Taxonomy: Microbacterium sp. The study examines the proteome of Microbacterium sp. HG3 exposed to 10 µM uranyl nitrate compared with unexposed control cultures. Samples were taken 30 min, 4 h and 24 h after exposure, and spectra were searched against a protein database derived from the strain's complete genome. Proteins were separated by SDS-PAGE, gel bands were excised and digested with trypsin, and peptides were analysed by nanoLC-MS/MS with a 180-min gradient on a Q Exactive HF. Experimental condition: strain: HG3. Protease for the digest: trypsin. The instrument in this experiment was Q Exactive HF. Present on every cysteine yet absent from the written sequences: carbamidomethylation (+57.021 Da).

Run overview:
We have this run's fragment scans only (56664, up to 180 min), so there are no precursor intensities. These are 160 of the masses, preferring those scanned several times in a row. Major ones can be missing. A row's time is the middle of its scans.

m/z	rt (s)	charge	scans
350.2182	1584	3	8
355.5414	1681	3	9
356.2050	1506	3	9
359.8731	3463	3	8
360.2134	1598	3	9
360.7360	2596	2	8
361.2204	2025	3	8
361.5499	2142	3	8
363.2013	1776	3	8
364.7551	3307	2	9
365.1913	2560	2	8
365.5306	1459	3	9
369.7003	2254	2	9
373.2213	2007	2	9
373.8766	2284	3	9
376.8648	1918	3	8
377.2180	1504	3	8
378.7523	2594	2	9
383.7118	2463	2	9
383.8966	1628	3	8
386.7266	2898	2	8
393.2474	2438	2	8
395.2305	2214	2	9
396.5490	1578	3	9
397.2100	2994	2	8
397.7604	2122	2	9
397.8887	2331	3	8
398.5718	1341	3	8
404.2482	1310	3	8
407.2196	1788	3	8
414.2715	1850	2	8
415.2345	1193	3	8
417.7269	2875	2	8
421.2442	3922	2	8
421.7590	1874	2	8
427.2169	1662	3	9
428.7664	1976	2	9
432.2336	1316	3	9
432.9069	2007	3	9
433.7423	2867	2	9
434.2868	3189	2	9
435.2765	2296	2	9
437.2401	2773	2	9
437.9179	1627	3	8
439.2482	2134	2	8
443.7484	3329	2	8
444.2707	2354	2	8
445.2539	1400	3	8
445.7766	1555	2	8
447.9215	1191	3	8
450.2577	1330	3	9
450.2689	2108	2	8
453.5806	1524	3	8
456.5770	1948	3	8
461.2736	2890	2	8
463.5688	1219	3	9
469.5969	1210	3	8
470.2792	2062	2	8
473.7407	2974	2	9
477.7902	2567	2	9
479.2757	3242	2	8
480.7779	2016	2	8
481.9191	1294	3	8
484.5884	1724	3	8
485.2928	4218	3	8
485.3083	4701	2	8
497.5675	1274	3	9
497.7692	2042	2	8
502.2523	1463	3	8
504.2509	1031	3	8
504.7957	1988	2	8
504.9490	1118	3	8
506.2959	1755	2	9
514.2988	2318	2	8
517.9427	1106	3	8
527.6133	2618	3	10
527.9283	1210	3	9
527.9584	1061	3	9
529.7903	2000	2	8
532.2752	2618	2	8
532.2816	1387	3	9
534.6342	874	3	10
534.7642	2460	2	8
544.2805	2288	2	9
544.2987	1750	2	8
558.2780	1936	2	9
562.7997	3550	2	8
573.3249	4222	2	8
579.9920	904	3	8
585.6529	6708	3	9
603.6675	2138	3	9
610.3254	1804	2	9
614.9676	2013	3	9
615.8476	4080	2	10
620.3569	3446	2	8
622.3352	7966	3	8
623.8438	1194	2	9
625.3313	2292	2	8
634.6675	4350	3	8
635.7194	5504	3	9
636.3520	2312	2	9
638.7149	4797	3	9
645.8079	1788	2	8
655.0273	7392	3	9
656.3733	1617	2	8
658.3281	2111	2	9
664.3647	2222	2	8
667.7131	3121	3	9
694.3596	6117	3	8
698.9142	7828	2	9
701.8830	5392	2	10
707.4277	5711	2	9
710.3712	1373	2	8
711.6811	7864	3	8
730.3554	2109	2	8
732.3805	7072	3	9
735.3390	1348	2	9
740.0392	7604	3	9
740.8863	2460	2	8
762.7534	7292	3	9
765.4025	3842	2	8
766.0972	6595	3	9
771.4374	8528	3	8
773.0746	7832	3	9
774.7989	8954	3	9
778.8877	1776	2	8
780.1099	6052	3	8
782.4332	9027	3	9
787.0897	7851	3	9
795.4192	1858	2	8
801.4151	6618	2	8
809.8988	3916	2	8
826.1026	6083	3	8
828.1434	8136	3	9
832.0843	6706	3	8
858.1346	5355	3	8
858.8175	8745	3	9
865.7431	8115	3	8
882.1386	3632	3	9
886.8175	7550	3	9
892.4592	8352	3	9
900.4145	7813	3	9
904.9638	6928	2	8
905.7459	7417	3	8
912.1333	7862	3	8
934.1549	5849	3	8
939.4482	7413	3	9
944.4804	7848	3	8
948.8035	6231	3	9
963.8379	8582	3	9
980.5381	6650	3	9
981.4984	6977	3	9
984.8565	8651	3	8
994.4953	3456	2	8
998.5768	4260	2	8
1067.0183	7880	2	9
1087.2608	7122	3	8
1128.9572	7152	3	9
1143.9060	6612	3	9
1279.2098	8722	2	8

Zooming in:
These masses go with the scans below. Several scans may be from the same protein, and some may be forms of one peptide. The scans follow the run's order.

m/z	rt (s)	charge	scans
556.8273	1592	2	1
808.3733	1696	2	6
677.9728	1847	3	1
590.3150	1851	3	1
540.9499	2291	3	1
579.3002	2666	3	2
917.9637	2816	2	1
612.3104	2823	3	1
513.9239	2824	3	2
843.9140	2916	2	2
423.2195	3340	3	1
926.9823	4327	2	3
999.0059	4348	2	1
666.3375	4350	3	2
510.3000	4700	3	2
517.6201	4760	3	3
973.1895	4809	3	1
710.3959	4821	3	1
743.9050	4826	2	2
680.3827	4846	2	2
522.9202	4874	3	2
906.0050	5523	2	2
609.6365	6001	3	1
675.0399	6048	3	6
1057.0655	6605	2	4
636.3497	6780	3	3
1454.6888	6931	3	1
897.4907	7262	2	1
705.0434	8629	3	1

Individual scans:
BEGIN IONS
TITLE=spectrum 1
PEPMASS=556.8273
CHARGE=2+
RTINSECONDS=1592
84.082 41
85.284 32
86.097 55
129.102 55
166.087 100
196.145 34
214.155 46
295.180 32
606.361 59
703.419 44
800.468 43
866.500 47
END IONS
Annotated peaks:
  84.08 Imm-K-NH3
  86.10 Imm-L/I
  129.10 y1-H2O
  214.16 a2
  295.18 b3-H2O
  606.36 y6
  703.42 y7
  800.47 y8
Peptide call: QLAPPPPPAPK [0.90]

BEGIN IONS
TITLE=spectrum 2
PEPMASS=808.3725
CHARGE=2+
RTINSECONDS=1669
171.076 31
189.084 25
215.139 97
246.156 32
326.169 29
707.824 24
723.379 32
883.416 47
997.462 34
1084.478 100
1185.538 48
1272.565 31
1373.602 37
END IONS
Annotated peaks:
  215.14 a2
  246.16 y2
  326.17 b3-H2O
  723.38 y6
  883.42 y7
  997.46 y8
  1084.48 y9
  1185.54 y10
  1272.57 y11
  1373.60 y12
Peptide call: ELTSTSNCTTFQAR [0.99]
From: Serine--tRNA ligase (serS, A0A4Y4B7L3, Microbacterium maritypicum)

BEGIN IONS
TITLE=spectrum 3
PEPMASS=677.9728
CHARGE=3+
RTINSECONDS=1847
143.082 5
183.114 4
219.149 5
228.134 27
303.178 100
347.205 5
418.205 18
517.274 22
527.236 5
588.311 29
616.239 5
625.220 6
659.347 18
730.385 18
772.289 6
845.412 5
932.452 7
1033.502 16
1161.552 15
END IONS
Annotated peaks:
  143.08 int. AA
  228.13 b3
  303.18 y2
  418.21 y3
  517.27 y4
  588.31 y5
  659.35 y6
  730.39 y7
  845.41 y8
  932.45 y9
  1033.50 y10
  1161.55 y11
Peptide call: AGVFDDEHQTSDAAAVDQR [0.99]

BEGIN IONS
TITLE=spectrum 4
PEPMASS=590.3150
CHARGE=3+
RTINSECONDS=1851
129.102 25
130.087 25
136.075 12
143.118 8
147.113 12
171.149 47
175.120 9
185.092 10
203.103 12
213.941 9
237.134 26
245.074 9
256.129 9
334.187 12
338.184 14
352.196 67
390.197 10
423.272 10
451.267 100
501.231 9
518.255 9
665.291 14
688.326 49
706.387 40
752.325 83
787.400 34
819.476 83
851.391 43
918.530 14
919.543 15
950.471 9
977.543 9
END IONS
Annotated peaks:
  129.10 y1-H2O
  130.09 y1-NH3
  147.11 y1
  237.13 int. HV
  256.13 int. PTG
  334.19 b3-H2O
  338.18 int. THV
  352.20 b3
  390.20 y3
  423.27 a4
  451.27 b4
  501.23 y4-NH3
  518.26 y4
  665.29 y5
  688.33 y6-CH4SO
  706.39 b7
  752.33 y6
  819.48 b8
  851.39 y7
  918.53 b9
  950.47 y8
Peptide call: ITHVPTGIVVSM[Oxidation]QNEK [0.99]
From: Peptide chain release factor 1 (prfA, A0ACD4B258, Microbacterium maritypicum)

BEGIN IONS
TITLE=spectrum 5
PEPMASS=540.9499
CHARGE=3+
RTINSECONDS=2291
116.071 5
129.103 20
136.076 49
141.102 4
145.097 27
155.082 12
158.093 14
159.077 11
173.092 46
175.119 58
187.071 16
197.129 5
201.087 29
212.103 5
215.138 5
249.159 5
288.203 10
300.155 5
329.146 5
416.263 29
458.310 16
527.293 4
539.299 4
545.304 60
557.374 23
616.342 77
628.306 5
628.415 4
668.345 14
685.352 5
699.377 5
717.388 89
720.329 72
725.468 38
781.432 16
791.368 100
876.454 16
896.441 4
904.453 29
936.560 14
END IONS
Annotated peaks:
  136.08 Imm-Y
  145.10 int. TA-CO
  155.08 int. TA-H2O
  158.09 y1-NH3
  159.08 int. DA-CO
  173.09 int. TA
  175.12 y1
  187.07 int. DA
  197.13 int. LT-H2O
  215.14 int. LT
  249.16 a2
  288.20 y2
  300.16 int. DAL
  329.15 int. AEQ
  416.26 y3
  527.29 y4-H2O
  545.30 y4
  616.34 y5
  699.38 y6-H2O
  717.39 y6
  720.33 b6
  791.37 b7
  876.45 a8
  904.45 b8
Peptide call: YLRDGDALTAEQLR [0.99]
Likely interfering peptide: AELEKNPNPAVALVR/3 at m/z 540.97, with b2 201.09, y4 458.31, y5 557.37, y6 628.42, b6 685.35, y7 725.47, b8 896.44, y9 936.56

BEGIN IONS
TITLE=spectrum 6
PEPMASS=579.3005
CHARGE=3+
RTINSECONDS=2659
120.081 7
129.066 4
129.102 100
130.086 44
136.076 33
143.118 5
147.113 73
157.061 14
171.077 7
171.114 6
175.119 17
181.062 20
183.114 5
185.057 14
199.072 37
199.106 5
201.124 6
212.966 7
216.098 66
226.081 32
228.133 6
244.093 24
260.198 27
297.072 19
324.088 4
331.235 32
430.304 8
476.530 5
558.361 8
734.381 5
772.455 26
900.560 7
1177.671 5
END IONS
Annotated peaks:
  129.10 y1-H2O
  130.09 y1-NH3
  136.08 Imm-Y
  143.12 int. LG-CO
  147.11 y1
  171.11 int. LG
  216.10 a2
  226.08 b2-H2O
  228.13 int. VQ
  244.09 b2
  260.20 y2
  331.24 y3
  430.30 y4
  558.36 y5
  772.46 y7
  900.56 y8
  1177.67 y11
Peptide call: NESDLGGYKDVQVAIK [0.99]
From: Peptide chain release factor 1 (prfA, A0ACD4B258, Microbacterium maritypicum)

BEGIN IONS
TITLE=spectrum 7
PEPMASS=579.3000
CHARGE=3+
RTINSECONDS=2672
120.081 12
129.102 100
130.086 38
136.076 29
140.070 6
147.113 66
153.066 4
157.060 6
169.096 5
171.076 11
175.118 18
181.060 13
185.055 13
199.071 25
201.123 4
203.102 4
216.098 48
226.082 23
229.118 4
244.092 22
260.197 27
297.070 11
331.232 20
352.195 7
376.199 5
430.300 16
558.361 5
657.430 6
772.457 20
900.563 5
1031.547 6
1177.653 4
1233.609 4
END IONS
Same precursor as scan 6 and at about the same time. Shared peaks include scan 6's y1, y2, y3, y4, y5, y7, y8 and y11.
Annotated peaks:
  129.10 y1-H2O
  130.09 y1-NH3
  136.08 Imm-Y
  147.11 y1
  201.12 int. DL-CO
  216.10 a2
  226.08 b2-H2O
  229.12 int. DL
  244.09 b2
  260.20 y2
  331.23 y3
  430.30 y4
  558.36 y5
  657.43 y6
  772.46 y7
  900.56 y8
  1177.65 y11
Peptide call: NESDLGGYKDVQVAIK [0.99]
From: Peptide chain release factor 1 (prfA, A0ACD4B258, Microbacterium maritypicum)

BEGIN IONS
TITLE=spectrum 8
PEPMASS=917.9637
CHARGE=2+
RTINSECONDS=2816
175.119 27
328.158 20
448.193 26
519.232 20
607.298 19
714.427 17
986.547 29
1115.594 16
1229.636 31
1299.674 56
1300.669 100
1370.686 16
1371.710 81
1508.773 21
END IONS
Annotated peaks:
  175.12 y1
  328.16 b3
  448.19 b4-NH3
  519.23 b5-NH3
  607.30 b6
  714.43 y8
  1299.67 y14
  1370.69 y15
Peptide call: QAQHAANEAAEAAAAALAR [0.90]
From: Serine--tRNA ligase (serS, A0A4Y4B7L3, Microbacterium maritypicum)

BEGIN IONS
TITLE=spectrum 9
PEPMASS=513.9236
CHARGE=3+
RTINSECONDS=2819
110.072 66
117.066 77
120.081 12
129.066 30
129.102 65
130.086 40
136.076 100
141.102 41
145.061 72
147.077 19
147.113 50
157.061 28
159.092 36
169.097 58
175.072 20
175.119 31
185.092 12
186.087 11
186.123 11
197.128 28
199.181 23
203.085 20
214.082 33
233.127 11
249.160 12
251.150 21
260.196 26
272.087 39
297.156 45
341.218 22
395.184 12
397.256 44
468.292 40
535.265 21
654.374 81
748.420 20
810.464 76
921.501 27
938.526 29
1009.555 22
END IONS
Annotated peaks:
  110.07 Imm-H
  117.07 a2
  129.10 y1-H2O
  130.09 y1-NH3
  141.10 int. PA-CO
  145.06 b2
  147.08 int. SS-CO
  147.11 y1
  157.06 int. SS-H2O
  159.09 Imm-W
  169.10 int. PA
  175.07 int. SS
  186.09 int. QG
  214.08 b3-H2O
  251.15 int. HL
  260.20 y2
  297.16 int. PAQ
  395.18 int. WAH
  397.26 y3
  468.29 y4
  654.37 y5
  810.46 y7
  921.50 y8-NH3
  938.53 y8
  1009.56 y9
Peptide call: GSSSDPAQGVWAHLK [0.99]
From: Peptide chain release factor 1 (prfA, A0ACD4B258, Microbacterium maritypicum)

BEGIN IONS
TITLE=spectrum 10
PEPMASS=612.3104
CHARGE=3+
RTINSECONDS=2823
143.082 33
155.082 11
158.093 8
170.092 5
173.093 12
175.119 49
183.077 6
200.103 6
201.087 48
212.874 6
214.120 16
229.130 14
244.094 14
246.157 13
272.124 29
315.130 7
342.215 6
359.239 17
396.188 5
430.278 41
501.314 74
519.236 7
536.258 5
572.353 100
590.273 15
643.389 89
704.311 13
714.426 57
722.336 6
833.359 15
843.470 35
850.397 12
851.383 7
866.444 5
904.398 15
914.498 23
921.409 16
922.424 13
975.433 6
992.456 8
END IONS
Annotated peaks:
  143.08 int. AA
  158.09 y1-NH3
  173.09 int. EA-CO
  175.12 y1
  183.08 b2-NH3
  200.10 b2
  201.09 int. EA
  214.12 int. AAA
  229.13 y2-NH3
  244.09 int. NE
  246.16 y2
  272.12 int. EAA
  315.13 int. ANE
  342.22 y3-NH3
  359.24 y3
  430.28 y4
  501.31 y5
  519.24 b5-NH3
  536.26 b5
  572.35 y6
  590.27 b6-NH3
  643.39 y7
  704.31 b7-NH3
  714.43 y8
  833.36 b8-NH3
  843.47 y9
  904.40 b9-NH3
  914.50 y10
  975.43 b10-NH3
  992.46 b10
Peptide call: QAQHAANEAAEAAAAALAR [0.99]
From: Serine--tRNA ligase (serS, A0A4Y4B7L3, Microbacterium maritypicum)

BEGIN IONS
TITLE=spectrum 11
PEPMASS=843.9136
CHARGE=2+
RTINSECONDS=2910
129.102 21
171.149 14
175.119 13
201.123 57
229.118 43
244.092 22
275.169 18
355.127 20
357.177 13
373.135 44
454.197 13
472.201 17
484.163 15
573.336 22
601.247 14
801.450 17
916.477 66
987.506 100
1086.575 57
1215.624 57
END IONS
Annotated peaks:
  129.10 y1-H2O
  201.12 a2
  229.12 b2
  244.09 int. DGA
  275.17 y2
  357.18 int. GAEV
  373.14 int. EDGA
  454.20 b5-H2O
  472.20 b5
  573.34 y5
  601.25 b6
  801.45 y7
  916.48 y8
  987.51 y9
  1086.58 y10
  1215.62 y11
Peptide call: VEDGAEVADVEAQVQK [0.99]

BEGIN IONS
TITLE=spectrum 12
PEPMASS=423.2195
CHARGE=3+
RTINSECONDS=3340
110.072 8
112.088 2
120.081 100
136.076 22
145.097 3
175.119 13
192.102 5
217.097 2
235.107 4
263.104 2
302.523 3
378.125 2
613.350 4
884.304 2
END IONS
Annotated peaks:
  112.09 Imm-R-NH3
  120.08 Imm-F
  175.12 y1
  235.11 a2
  263.10 b2
  378.13 b3
  613.35 y5-NH3
Peptide call: FDDFIALRDR [0.90]

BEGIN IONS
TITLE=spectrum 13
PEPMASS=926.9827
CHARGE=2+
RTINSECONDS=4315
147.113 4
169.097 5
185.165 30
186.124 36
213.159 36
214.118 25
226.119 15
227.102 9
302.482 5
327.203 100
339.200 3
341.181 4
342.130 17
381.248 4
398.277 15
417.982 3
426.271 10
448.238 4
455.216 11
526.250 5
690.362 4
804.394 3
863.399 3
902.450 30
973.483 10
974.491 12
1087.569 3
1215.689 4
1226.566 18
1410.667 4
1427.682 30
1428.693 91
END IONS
Annotated peaks:
  147.11 y1
  169.10 int. AP
  185.17 a2
  186.12 int. VN-CO
  213.16 b2
  214.12 int. VN
  227.10 int. PE
  327.20 b3
  342.13 int. PED
  398.28 a4
  426.27 b4
  448.24 y4
  455.22 int. PEDL
  526.25 int. PEDLA
  690.36 y6
  902.45 y8
  973.48 y9
  974.49 y9 iso1
  1410.67 y13-NH3
  1427.68 y13
Peptide call: IVNVPEDLAPDELTAEK [0.99]

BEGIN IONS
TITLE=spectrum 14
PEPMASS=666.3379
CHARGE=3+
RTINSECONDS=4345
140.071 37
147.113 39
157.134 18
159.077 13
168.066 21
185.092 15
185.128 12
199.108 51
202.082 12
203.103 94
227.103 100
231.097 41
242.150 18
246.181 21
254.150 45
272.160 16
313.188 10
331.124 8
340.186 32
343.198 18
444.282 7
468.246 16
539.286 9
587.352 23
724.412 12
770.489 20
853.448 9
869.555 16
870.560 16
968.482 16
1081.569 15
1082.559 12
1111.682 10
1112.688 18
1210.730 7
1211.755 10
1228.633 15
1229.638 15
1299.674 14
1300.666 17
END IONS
Annotated peaks:
  147.11 y1
  203.10 a2
  231.10 b2
  246.18 y2
  313.19 int. LQA
  340.19 int. PEL
  468.25 int. PELQ
  539.29 int. PELQA
  587.35 y7
  724.41 y8
  853.45 y9
  968.48 y10
  1081.57 y11
  1228.63 y12
  1229.64 y12 iso1
  1299.67 y13
  1300.67 y13 iso1
Peptide call: TEPELQAFLDEHGGAGVVK [0.99]
Likely interfering peptide: GTLAINSEVEIVGLRPTVK/3 at m/z 666.05, with b2 159.08, b3 272.16, b4 343.20, y4 444.28, y7 770.49, y8 869.56, y10 1111.68

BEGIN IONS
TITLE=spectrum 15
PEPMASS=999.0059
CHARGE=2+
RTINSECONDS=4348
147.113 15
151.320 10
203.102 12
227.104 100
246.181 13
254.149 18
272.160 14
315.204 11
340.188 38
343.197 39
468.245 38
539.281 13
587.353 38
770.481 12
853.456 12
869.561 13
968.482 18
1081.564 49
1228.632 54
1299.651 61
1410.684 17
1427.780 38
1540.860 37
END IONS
The same neutral mass as scan 14, in a different charge state and at about the same time. The peaks in common include that scan's y1, y2, y7, y9, y10, y11 and y12.
Annotated peaks:
  147.11 y1
  203.10 a2
  227.10 int. EP
  246.18 y2
  340.19 int. PEL
  468.25 int. PELQ
  539.28 int. PELQA
  587.35 y7
  853.46 y9
  968.48 y10
  1081.56 y11
  1228.63 y12
Peptide call: TEPELQAFLDEHGGAGVVK [0.90]

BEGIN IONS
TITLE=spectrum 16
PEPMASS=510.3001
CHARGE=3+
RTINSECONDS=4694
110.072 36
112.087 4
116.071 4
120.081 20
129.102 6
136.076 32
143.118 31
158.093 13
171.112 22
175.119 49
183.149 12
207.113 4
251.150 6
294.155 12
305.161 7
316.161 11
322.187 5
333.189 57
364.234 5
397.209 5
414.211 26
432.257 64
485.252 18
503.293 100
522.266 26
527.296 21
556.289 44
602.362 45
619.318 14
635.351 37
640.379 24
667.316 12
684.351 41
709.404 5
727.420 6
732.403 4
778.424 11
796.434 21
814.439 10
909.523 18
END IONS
Annotated peaks:
  110.07 Imm-H
  112.09 Imm-R-NH3
  136.08 Imm-Y
  143.12 int. VA-CO
  158.09 y1-NH3
  171.11 int. VA
  175.12 y1
  251.15 int. LH
  316.16 y3-NH3
  333.19 y3
  364.23 int. LHL
  414.21 b3
  432.26 y4
  503.29 y5
  527.30 b4
  602.36 y6
  640.38 b5
  709.40 b6-H2O
  727.42 b6
  796.43 b7-H2O
  814.44 b7
  909.52 b8-H2O
Peptide call: YLHLLSSIVAVGTR [0.99]
Likely interfering peptide: GVHVEIPLQAYFR/3 at m/z 510.28, with b3 294.16, y2 322.19, y3 485.25, b5 522.27, y4 556.29, b6 635.35, b7 732.40

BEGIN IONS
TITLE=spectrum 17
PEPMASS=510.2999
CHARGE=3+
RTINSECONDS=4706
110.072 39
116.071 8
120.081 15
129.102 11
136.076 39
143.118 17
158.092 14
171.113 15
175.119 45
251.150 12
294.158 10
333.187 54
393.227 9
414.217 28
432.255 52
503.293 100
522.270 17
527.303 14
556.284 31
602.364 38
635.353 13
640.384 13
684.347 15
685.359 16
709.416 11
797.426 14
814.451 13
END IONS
The same precursor as scan 16 and at about the same time. Recurring here: scan 16's b4, b5, b7, y1, y3, y4, y5 and y6.
Annotated peaks:
  110.07 Imm-H
  136.08 Imm-Y
  143.12 int. VA-CO
  158.09 y1-NH3
  171.11 int. VA
  175.12 y1
  251.15 int. LH
  333.19 y3
  393.23 y8-NH3++
  414.22 b3
  432.26 y4
  503.29 y5
  527.30 b4
  602.36 y6
  640.38 b5
  709.42 b6-H2O
  814.45 b7
Peptide call: YLHLLSSIVAVGTR [0.99]
Likely interfering peptide: GVHVEIPLQAYFR/3 at m/z 510.28, with b3 294.16, b5 522.27, b6 635.35, y5 684.35

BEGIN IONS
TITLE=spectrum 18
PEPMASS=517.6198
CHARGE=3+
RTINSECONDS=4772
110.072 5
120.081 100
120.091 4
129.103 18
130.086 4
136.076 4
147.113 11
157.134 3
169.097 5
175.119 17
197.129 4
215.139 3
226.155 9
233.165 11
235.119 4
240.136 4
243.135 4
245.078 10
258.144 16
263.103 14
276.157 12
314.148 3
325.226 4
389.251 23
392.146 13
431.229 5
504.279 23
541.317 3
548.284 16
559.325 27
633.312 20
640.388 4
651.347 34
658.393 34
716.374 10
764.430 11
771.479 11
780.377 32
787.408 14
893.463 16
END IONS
Annotated peaks:
  110.07 Imm-H
  120.08 Imm-F
  169.10 int. AP
  175.12 y1
  197.13 int. TL-H2O
  215.14 int. TL
  235.12 b2
  240.14 int. APA
  243.14 int. EL
  263.10 int. FD
  389.25 y3
  504.28 y4
  548.28 b5
  651.35 y5
  716.37 b7
  764.43 y6
  787.41 b8
Peptide call: HPELAPAALFDTLR [0.90]
Likely interfering peptide: KPFSVVLFDEIEK/3 at m/z 517.62, with y1 147.11, b2 226.16, y2 276.16, b5 559.33, y5 633.31, b6 658.39, b7 771.48, y6 780.38, y7 893.46

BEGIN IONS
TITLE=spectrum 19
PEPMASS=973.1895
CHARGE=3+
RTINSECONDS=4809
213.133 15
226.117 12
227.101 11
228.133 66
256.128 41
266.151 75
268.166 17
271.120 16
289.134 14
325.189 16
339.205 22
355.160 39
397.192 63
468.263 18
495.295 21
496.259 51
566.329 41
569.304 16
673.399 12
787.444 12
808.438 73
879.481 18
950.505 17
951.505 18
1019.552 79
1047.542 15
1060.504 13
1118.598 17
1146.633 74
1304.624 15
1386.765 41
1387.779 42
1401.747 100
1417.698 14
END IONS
Annotated peaks:
  256.13 int. PGT
  266.15 int. PPA
  268.17 int. VAP
  325.19 int. PQV
  339.21 int. AAVP
  355.16 int. APDA
  397.19 int. PPAM
  495.30 b5
  496.26 int. PPAMV
  566.33 b6
  569.30 y5
  808.44 y8
  950.51 y10
  951.51 y10 iso1
  1019.55 b11
  1146.63 y12
  1401.75 y15
Peptide call: APQVVAPDAAVPPAMVPGTPVAAPAAPEAPR as its M+2 isotope [0.90]

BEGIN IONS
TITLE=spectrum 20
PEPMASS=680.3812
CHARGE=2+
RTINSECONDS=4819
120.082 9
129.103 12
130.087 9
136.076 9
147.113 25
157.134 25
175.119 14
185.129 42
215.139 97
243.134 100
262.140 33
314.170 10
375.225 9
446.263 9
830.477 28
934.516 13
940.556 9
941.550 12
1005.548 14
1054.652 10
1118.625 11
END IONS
Annotated peaks:
  129.10 y1-H2O
  130.09 y1-NH3
  147.11 y1
  157.13 int. IA-CO
  185.13 int. IA
  215.14 a2
  243.13 b2
  262.14 y2
  314.17 int. EIA
  375.23 y3
  446.26 y4
Peptide call: LEIALM[Oxidation]NLALDK [0.90]
From: Serine--tRNA ligase (serS, A0A4Y4B7L3, Microbacterium maritypicum)

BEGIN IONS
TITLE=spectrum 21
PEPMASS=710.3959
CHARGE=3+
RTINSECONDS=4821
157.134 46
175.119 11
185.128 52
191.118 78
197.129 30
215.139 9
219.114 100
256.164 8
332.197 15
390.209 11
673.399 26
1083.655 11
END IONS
Annotated peaks:
  157.13 int. AI-CO
  175.12 y1
  185.13 int. AI
  191.12 a2
  219.11 b2
  256.16 int. AIA
  332.20 b3
  390.21 y4
  673.40 y7
  1083.66 y11
Peptide call: FAIAETEQRPTVLGLIASGR [0.90]

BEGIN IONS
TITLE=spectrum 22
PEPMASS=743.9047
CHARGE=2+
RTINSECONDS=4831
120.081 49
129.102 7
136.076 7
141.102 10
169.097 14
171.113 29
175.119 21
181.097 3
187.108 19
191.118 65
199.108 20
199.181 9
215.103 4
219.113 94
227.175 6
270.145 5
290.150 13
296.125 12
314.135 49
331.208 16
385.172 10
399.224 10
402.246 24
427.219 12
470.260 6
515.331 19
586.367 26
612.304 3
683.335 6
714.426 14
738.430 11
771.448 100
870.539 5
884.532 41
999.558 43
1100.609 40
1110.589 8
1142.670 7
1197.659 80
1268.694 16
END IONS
Annotated peaks:
  120.08 Imm-F
  141.10 int. AP-CO
  169.10 int. AP
  171.11 int. LG
  175.12 y1
  181.10 int. PT-H2O
  191.12 a2
  199.11 int. PT
  219.11 b2
  270.15 int. APT
  290.15 b3
  296.13 int. PTD-H2O
  314.14 int. PTD
  331.21 y3
  385.17 int. APTD
  402.25 y4
  427.22 int. PTDL
  515.33 y5
  586.37 y6
  714.43 y7
  771.45 y8
  884.53 y9
  999.56 y10
  1100.61 y11
  1197.66 y12
  1268.69 y13
Peptide call: AFAPTDLGQAIAGVR [0.99]

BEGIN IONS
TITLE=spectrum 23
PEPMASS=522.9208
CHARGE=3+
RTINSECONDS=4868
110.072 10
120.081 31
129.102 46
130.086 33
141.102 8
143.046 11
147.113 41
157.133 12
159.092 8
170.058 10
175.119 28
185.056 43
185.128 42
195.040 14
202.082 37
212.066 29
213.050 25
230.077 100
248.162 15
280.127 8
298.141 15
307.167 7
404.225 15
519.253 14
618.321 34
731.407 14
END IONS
Annotated peaks: none made
Peptide call: no confident match

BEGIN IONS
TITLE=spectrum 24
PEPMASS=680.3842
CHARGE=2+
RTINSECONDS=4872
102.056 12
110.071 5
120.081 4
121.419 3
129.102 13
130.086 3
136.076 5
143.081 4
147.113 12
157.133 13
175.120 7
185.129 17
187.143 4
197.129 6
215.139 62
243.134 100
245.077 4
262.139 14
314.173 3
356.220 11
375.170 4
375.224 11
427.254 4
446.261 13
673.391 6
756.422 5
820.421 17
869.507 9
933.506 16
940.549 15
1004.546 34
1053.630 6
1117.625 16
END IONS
Same precursor as scan 20. The peaks in common include that scan's b2, y1, y2, y3 and y4.
Annotated peaks:
  102.06 Imm-E
  129.10 y1-H2O
  130.09 y1-NH3
  147.11 y1
  157.13 int. IA-CO
  185.13 int. IA
  215.14 a2
  243.13 b2
  262.14 y2
  314.17 int. EIA
  356.22 b3
  375.17 int. LM[Oxidation]N
  375.22 y3
  427.25 b4
  446.26 y4
  673.39 y6
  756.42 y7-CH4SO
  820.42 y7
  869.51 y8-CH4SO
  933.51 y8
  940.55 y9-CH4SO
  1004.55 y9
  1053.63 y10-CH4SO
  1117.63 y10
Peptide call: LEIALM[Oxidation]NLALDK [0.99]
From: Serine--tRNA ligase (serS, A0A4Y4B7L3, Microbacterium maritypicum)

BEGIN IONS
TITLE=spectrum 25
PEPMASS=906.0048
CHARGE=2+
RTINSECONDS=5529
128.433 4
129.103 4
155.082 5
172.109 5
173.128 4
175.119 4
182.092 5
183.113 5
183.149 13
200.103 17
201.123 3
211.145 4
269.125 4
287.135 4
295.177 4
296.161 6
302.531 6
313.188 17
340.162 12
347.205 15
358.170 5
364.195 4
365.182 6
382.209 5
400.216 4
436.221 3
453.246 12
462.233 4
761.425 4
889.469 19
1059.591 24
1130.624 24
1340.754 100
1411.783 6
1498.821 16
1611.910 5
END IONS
Annotated peaks:
  172.11 a2
  173.13 int. LS-CO
  175.12 y1
  182.09 b2-H2O
  183.11 int. LS-H2O
  183.15 int. PI-CO
  200.10 b2
  201.12 int. LS
  211.15 int. PI
  295.18 b3-H2O
  296.16 b3-NH3
  313.19 b3
  347.21 y3
  382.21 b4-H2O
  400.22 b4
  453.25 b5-H2O
  462.23 y4
  761.43 y7
  889.47 y9
  1059.59 y11
  1130.62 y12
  1340.75 y14
  1411.78 y15
  1498.82 y16
  1611.91 y17
Peptide call: QALSAPIAGLGASVLDATR [0.99]

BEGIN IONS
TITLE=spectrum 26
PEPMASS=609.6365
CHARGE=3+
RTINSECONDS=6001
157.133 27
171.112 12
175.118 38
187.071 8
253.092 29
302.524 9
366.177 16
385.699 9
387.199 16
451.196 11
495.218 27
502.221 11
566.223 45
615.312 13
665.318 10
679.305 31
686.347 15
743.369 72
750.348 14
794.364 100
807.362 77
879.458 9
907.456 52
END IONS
Annotated peaks:
  171.11 int. LG
  175.12 y1
  187.07 int. GE
  253.09 b2
  366.18 b3
  387.20 y3-CH4SO
  451.20 y3
  495.22 b4
  502.22 y4-CH4SO
  566.22 y4
  615.31 y5-CH4SO
  665.32 b6
  679.31 y5
  686.35 y6-CH4SO
  743.37 y7-CH4SO
  750.35 y6
  794.36 b7
  807.36 y7
  879.46 a8
  907.46 b8
Peptide call: DHLELGELLGAIDM[Oxidation]ER [0.65]; alternatively DHLEIGEILGAIDM[Oxidation]ER [0.20]; alternatively DHLEIGELLGAIDM[Oxidation]ER [0.10]
From: Serine--tRNA ligase (serS, A0A4Y4B7L3, Microbacterium maritypicum)

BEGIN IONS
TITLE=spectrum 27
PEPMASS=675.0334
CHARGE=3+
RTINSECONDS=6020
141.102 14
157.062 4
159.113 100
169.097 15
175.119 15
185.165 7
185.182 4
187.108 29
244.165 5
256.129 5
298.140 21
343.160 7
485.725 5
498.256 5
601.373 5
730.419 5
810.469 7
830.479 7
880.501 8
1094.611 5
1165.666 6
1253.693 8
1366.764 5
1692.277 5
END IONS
Annotated peaks:
  159.11 a2
  169.10 b2-H2O
  175.12 y1
  187.11 b2
  256.13 b3-H2O
  298.14 int. PAE
  343.16 b4-H2O
  498.26 int. PAELS
  601.37 y5
  880.50 y8
  1165.67 y11
Peptide call: SVSSPAELSATIAHAAELLR [0.90]

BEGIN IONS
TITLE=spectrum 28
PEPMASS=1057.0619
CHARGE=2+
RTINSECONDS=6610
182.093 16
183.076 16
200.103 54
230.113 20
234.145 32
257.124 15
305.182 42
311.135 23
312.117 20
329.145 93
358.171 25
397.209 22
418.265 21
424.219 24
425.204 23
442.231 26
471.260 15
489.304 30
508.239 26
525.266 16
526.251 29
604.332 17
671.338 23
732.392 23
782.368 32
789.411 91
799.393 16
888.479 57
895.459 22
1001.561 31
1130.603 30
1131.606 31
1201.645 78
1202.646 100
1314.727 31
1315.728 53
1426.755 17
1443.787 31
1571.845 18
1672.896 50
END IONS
Annotated peaks:
  182.09 b2-H2O
  183.08 b2-NH3
  200.10 b2
  230.11 int. TQ
  234.15 y2
  257.12 int. QQ
  305.18 y3
  311.14 b3-H2O
  312.12 b3-NH3
  329.15 b3
  358.17 int. TQQ
  418.27 y4
  424.22 b4-H2O
  425.20 b4-NH3
  442.23 b4
  471.26 int. ITQQ
  489.30 y5
  525.27 b5-H2O
  526.25 b5-NH3
  604.33 y6
  671.34 b6
  732.39 y8
  782.37 b7-NH3
  789.41 y9
  799.39 b7
  888.48 y10
  895.46 b8-NH3
  1001.56 y11
  1130.60 y12
  1131.61 y12 iso1
  1201.65 y13
  1202.65 y13 iso1
  1314.73 y14
Peptide call: QAEITQQIAEIVGGADALASK [0.99]

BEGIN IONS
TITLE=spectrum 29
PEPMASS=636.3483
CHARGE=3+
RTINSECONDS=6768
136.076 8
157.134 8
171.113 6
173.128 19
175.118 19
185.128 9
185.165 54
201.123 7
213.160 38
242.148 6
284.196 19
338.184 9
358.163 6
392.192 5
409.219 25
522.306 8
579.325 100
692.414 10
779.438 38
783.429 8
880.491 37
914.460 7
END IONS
Annotated peaks:
  136.08 Imm-Y
  157.13 int. AL-CO
  171.11 int. VA
  173.13 int. SL-CO
  175.12 y1
  185.13 int. AL
  185.17 a2
  201.12 int. SL
  213.16 b2
  242.15 int. LQ
  284.20 b3
  338.18 y2
  392.19 y3-NH3
  409.22 y3
  522.31 y4
  579.33 y5
  692.41 y6
  779.44 y7
  783.43 b7
  880.49 y8
  914.46 b8
Peptide call: LVALQEEMLTSLGLAYR [0.99]
From: Serine--tRNA ligase (serS, A0A4Y4B7L3, Microbacterium maritypicum)

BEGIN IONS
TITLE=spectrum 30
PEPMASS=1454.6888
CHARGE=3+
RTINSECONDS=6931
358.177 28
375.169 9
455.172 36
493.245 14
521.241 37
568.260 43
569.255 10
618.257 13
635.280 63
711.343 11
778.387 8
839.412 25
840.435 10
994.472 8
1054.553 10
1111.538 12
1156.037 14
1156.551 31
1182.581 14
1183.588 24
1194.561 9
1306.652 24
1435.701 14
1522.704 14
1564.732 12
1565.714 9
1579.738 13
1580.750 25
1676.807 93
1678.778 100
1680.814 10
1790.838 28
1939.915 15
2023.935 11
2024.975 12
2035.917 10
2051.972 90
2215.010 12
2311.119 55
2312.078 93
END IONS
Annotated peaks:
  358.18 int. PPY
  375.17 int. NPY
  455.17 b4
  521.24 int. PPYY
  568.26 b5
  635.28 int. PPYYN
  711.34 y5
  778.39 b7
  839.41 y6
  994.47 b9
  1156.04 y19++
  1182.58 y9
  1306.65 b12
  1435.70 b13
  1522.70 y12
  1564.73 b14
  1579.74 y13
  1676.81 y14
  1678.78 b15
  1790.84 y15
  2051.97 b18
Peptide call: DAMHIPITDAQLEENPYLPPYYNPGPQDETIQYMLER [0.90]

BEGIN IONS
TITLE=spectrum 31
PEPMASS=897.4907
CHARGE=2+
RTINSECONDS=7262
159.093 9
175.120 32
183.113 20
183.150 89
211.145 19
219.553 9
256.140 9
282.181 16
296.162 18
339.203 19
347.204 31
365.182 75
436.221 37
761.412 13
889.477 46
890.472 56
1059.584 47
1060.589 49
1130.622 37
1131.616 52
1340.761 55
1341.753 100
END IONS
Compared with scan 25, the neutral mass is about 17.03 Da lighter. Recurring here: that scan's y1, y3, y7, y9, y11, y12 and y14. Moved by the same mass: scan 25's b3 to 296.16.
Annotated peaks:
  175.12 y1
  183.15 int. PI-CO
  211.15 int. PI
  282.18 int. API
  296.16 b3
  339.20 int. PIAG
  347.20 y3
  365.18 b4-H2O
  436.22 b5-H2O
  761.41 y7
  889.48 y9
  1059.58 y11
  1060.59 y11 iso1
  1130.62 y12
  1131.62 y12 iso1
  1340.76 y14
Peptide call: [Gln->pyro-Glu]-QALSAPIAGLGASVLDATR [0.90]

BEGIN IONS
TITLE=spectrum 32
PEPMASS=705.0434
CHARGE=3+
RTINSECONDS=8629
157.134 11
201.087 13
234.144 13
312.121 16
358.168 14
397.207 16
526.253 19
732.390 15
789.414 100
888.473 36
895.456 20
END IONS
The same neutral mass as scan 28, in a different charge state, but 34 min later. The peaks in common include scan 28's y2, y8, y9 and y10.
Annotated peaks:
  201.09 int. AE
  234.14 y2
  312.12 b3-NH3
  526.25 b5-NH3
  732.39 y8
  789.41 y9
  888.47 y10
  895.46 b8-NH3
Peptide call: QAEITQQIAEIVGGADALASK [0.60]; alternatively something else [0.40]

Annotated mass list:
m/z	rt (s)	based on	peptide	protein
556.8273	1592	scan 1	QLAPPPPPAPK	-
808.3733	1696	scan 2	ELTSTSNCTTFQAR	serS
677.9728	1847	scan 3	AGVFDDEHQTSDAAAVDQR	-
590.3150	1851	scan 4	ITHVPTGIVVSM[Oxidation]QNEK	prfA
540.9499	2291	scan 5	YLRDGDALTAEQLR	-
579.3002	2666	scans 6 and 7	NESDLGGYKDVQVAIK	prfA
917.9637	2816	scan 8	QAQHAANEAAEAAAAALAR	serS
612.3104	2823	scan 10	QAQHAANEAAEAAAAALAR	serS
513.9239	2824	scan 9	GSSSDPAQGVWAHLK	prfA
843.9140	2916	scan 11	VEDGAEVADVEAQVQK	-
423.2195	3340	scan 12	FDDFIALRDR	-
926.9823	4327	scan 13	IVNVPEDLAPDELTAEK	-
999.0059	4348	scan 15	TEPELQAFLDEHGGAGVVK	-
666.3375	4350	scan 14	TEPELQAFLDEHGGAGVVK	-
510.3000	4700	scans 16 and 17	YLHLLSSIVAVGTR	-
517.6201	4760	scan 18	HPELAPAALFDTLR	-
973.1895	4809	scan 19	APQVVAPDAAVPPAMVPGTPVAAPAAPEAPR as its M+2 isotope	-
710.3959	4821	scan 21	FAIAETEQRPTVLGLIASGR	-
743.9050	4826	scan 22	AFAPTDLGQAIAGVR	-
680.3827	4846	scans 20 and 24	LEIALM[Oxidation]NLALDK	serS
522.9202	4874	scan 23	unlabelled	-
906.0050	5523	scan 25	QALSAPIAGLGASVLDATR	-
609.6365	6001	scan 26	DHLELGELLGAIDM[Oxidation]ER (I or L uncertain)	serS
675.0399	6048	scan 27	SVSSPAELSATIAHAAELLR	-
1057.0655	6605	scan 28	QAEITQQIAEIVGGADALASK	-
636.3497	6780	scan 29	LVALQEEMLTSLGLAYR	serS
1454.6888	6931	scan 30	DAMHIPITDAQLEENPYLPPYYNPGPQDETIQYMLER	-
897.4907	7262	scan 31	[Gln->pyro-Glu]-QALSAPIAGLGASVLDATR	-
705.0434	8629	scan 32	QAEITQQIAEIVGGADALASK (uncertain)	-

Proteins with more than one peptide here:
- Scans 2, 8, 10, 20, 24, 26 and 29: 5 peptides of Serine--tRNA ligase (serS, A0A4Y4B7L3, Microbacterium maritypicum). These scans cover residues 83-101, 136-151, 170-181, 299-315 and 346-359 of its 438 residues.
- Scans 4, 6, 7 and 9: 3 peptides of Peptide chain release factor 1 (prfA, A0ACD4B258, Microbacterium maritypicum). These scans cover residues 145-175 and 245-260 of its 359 residues.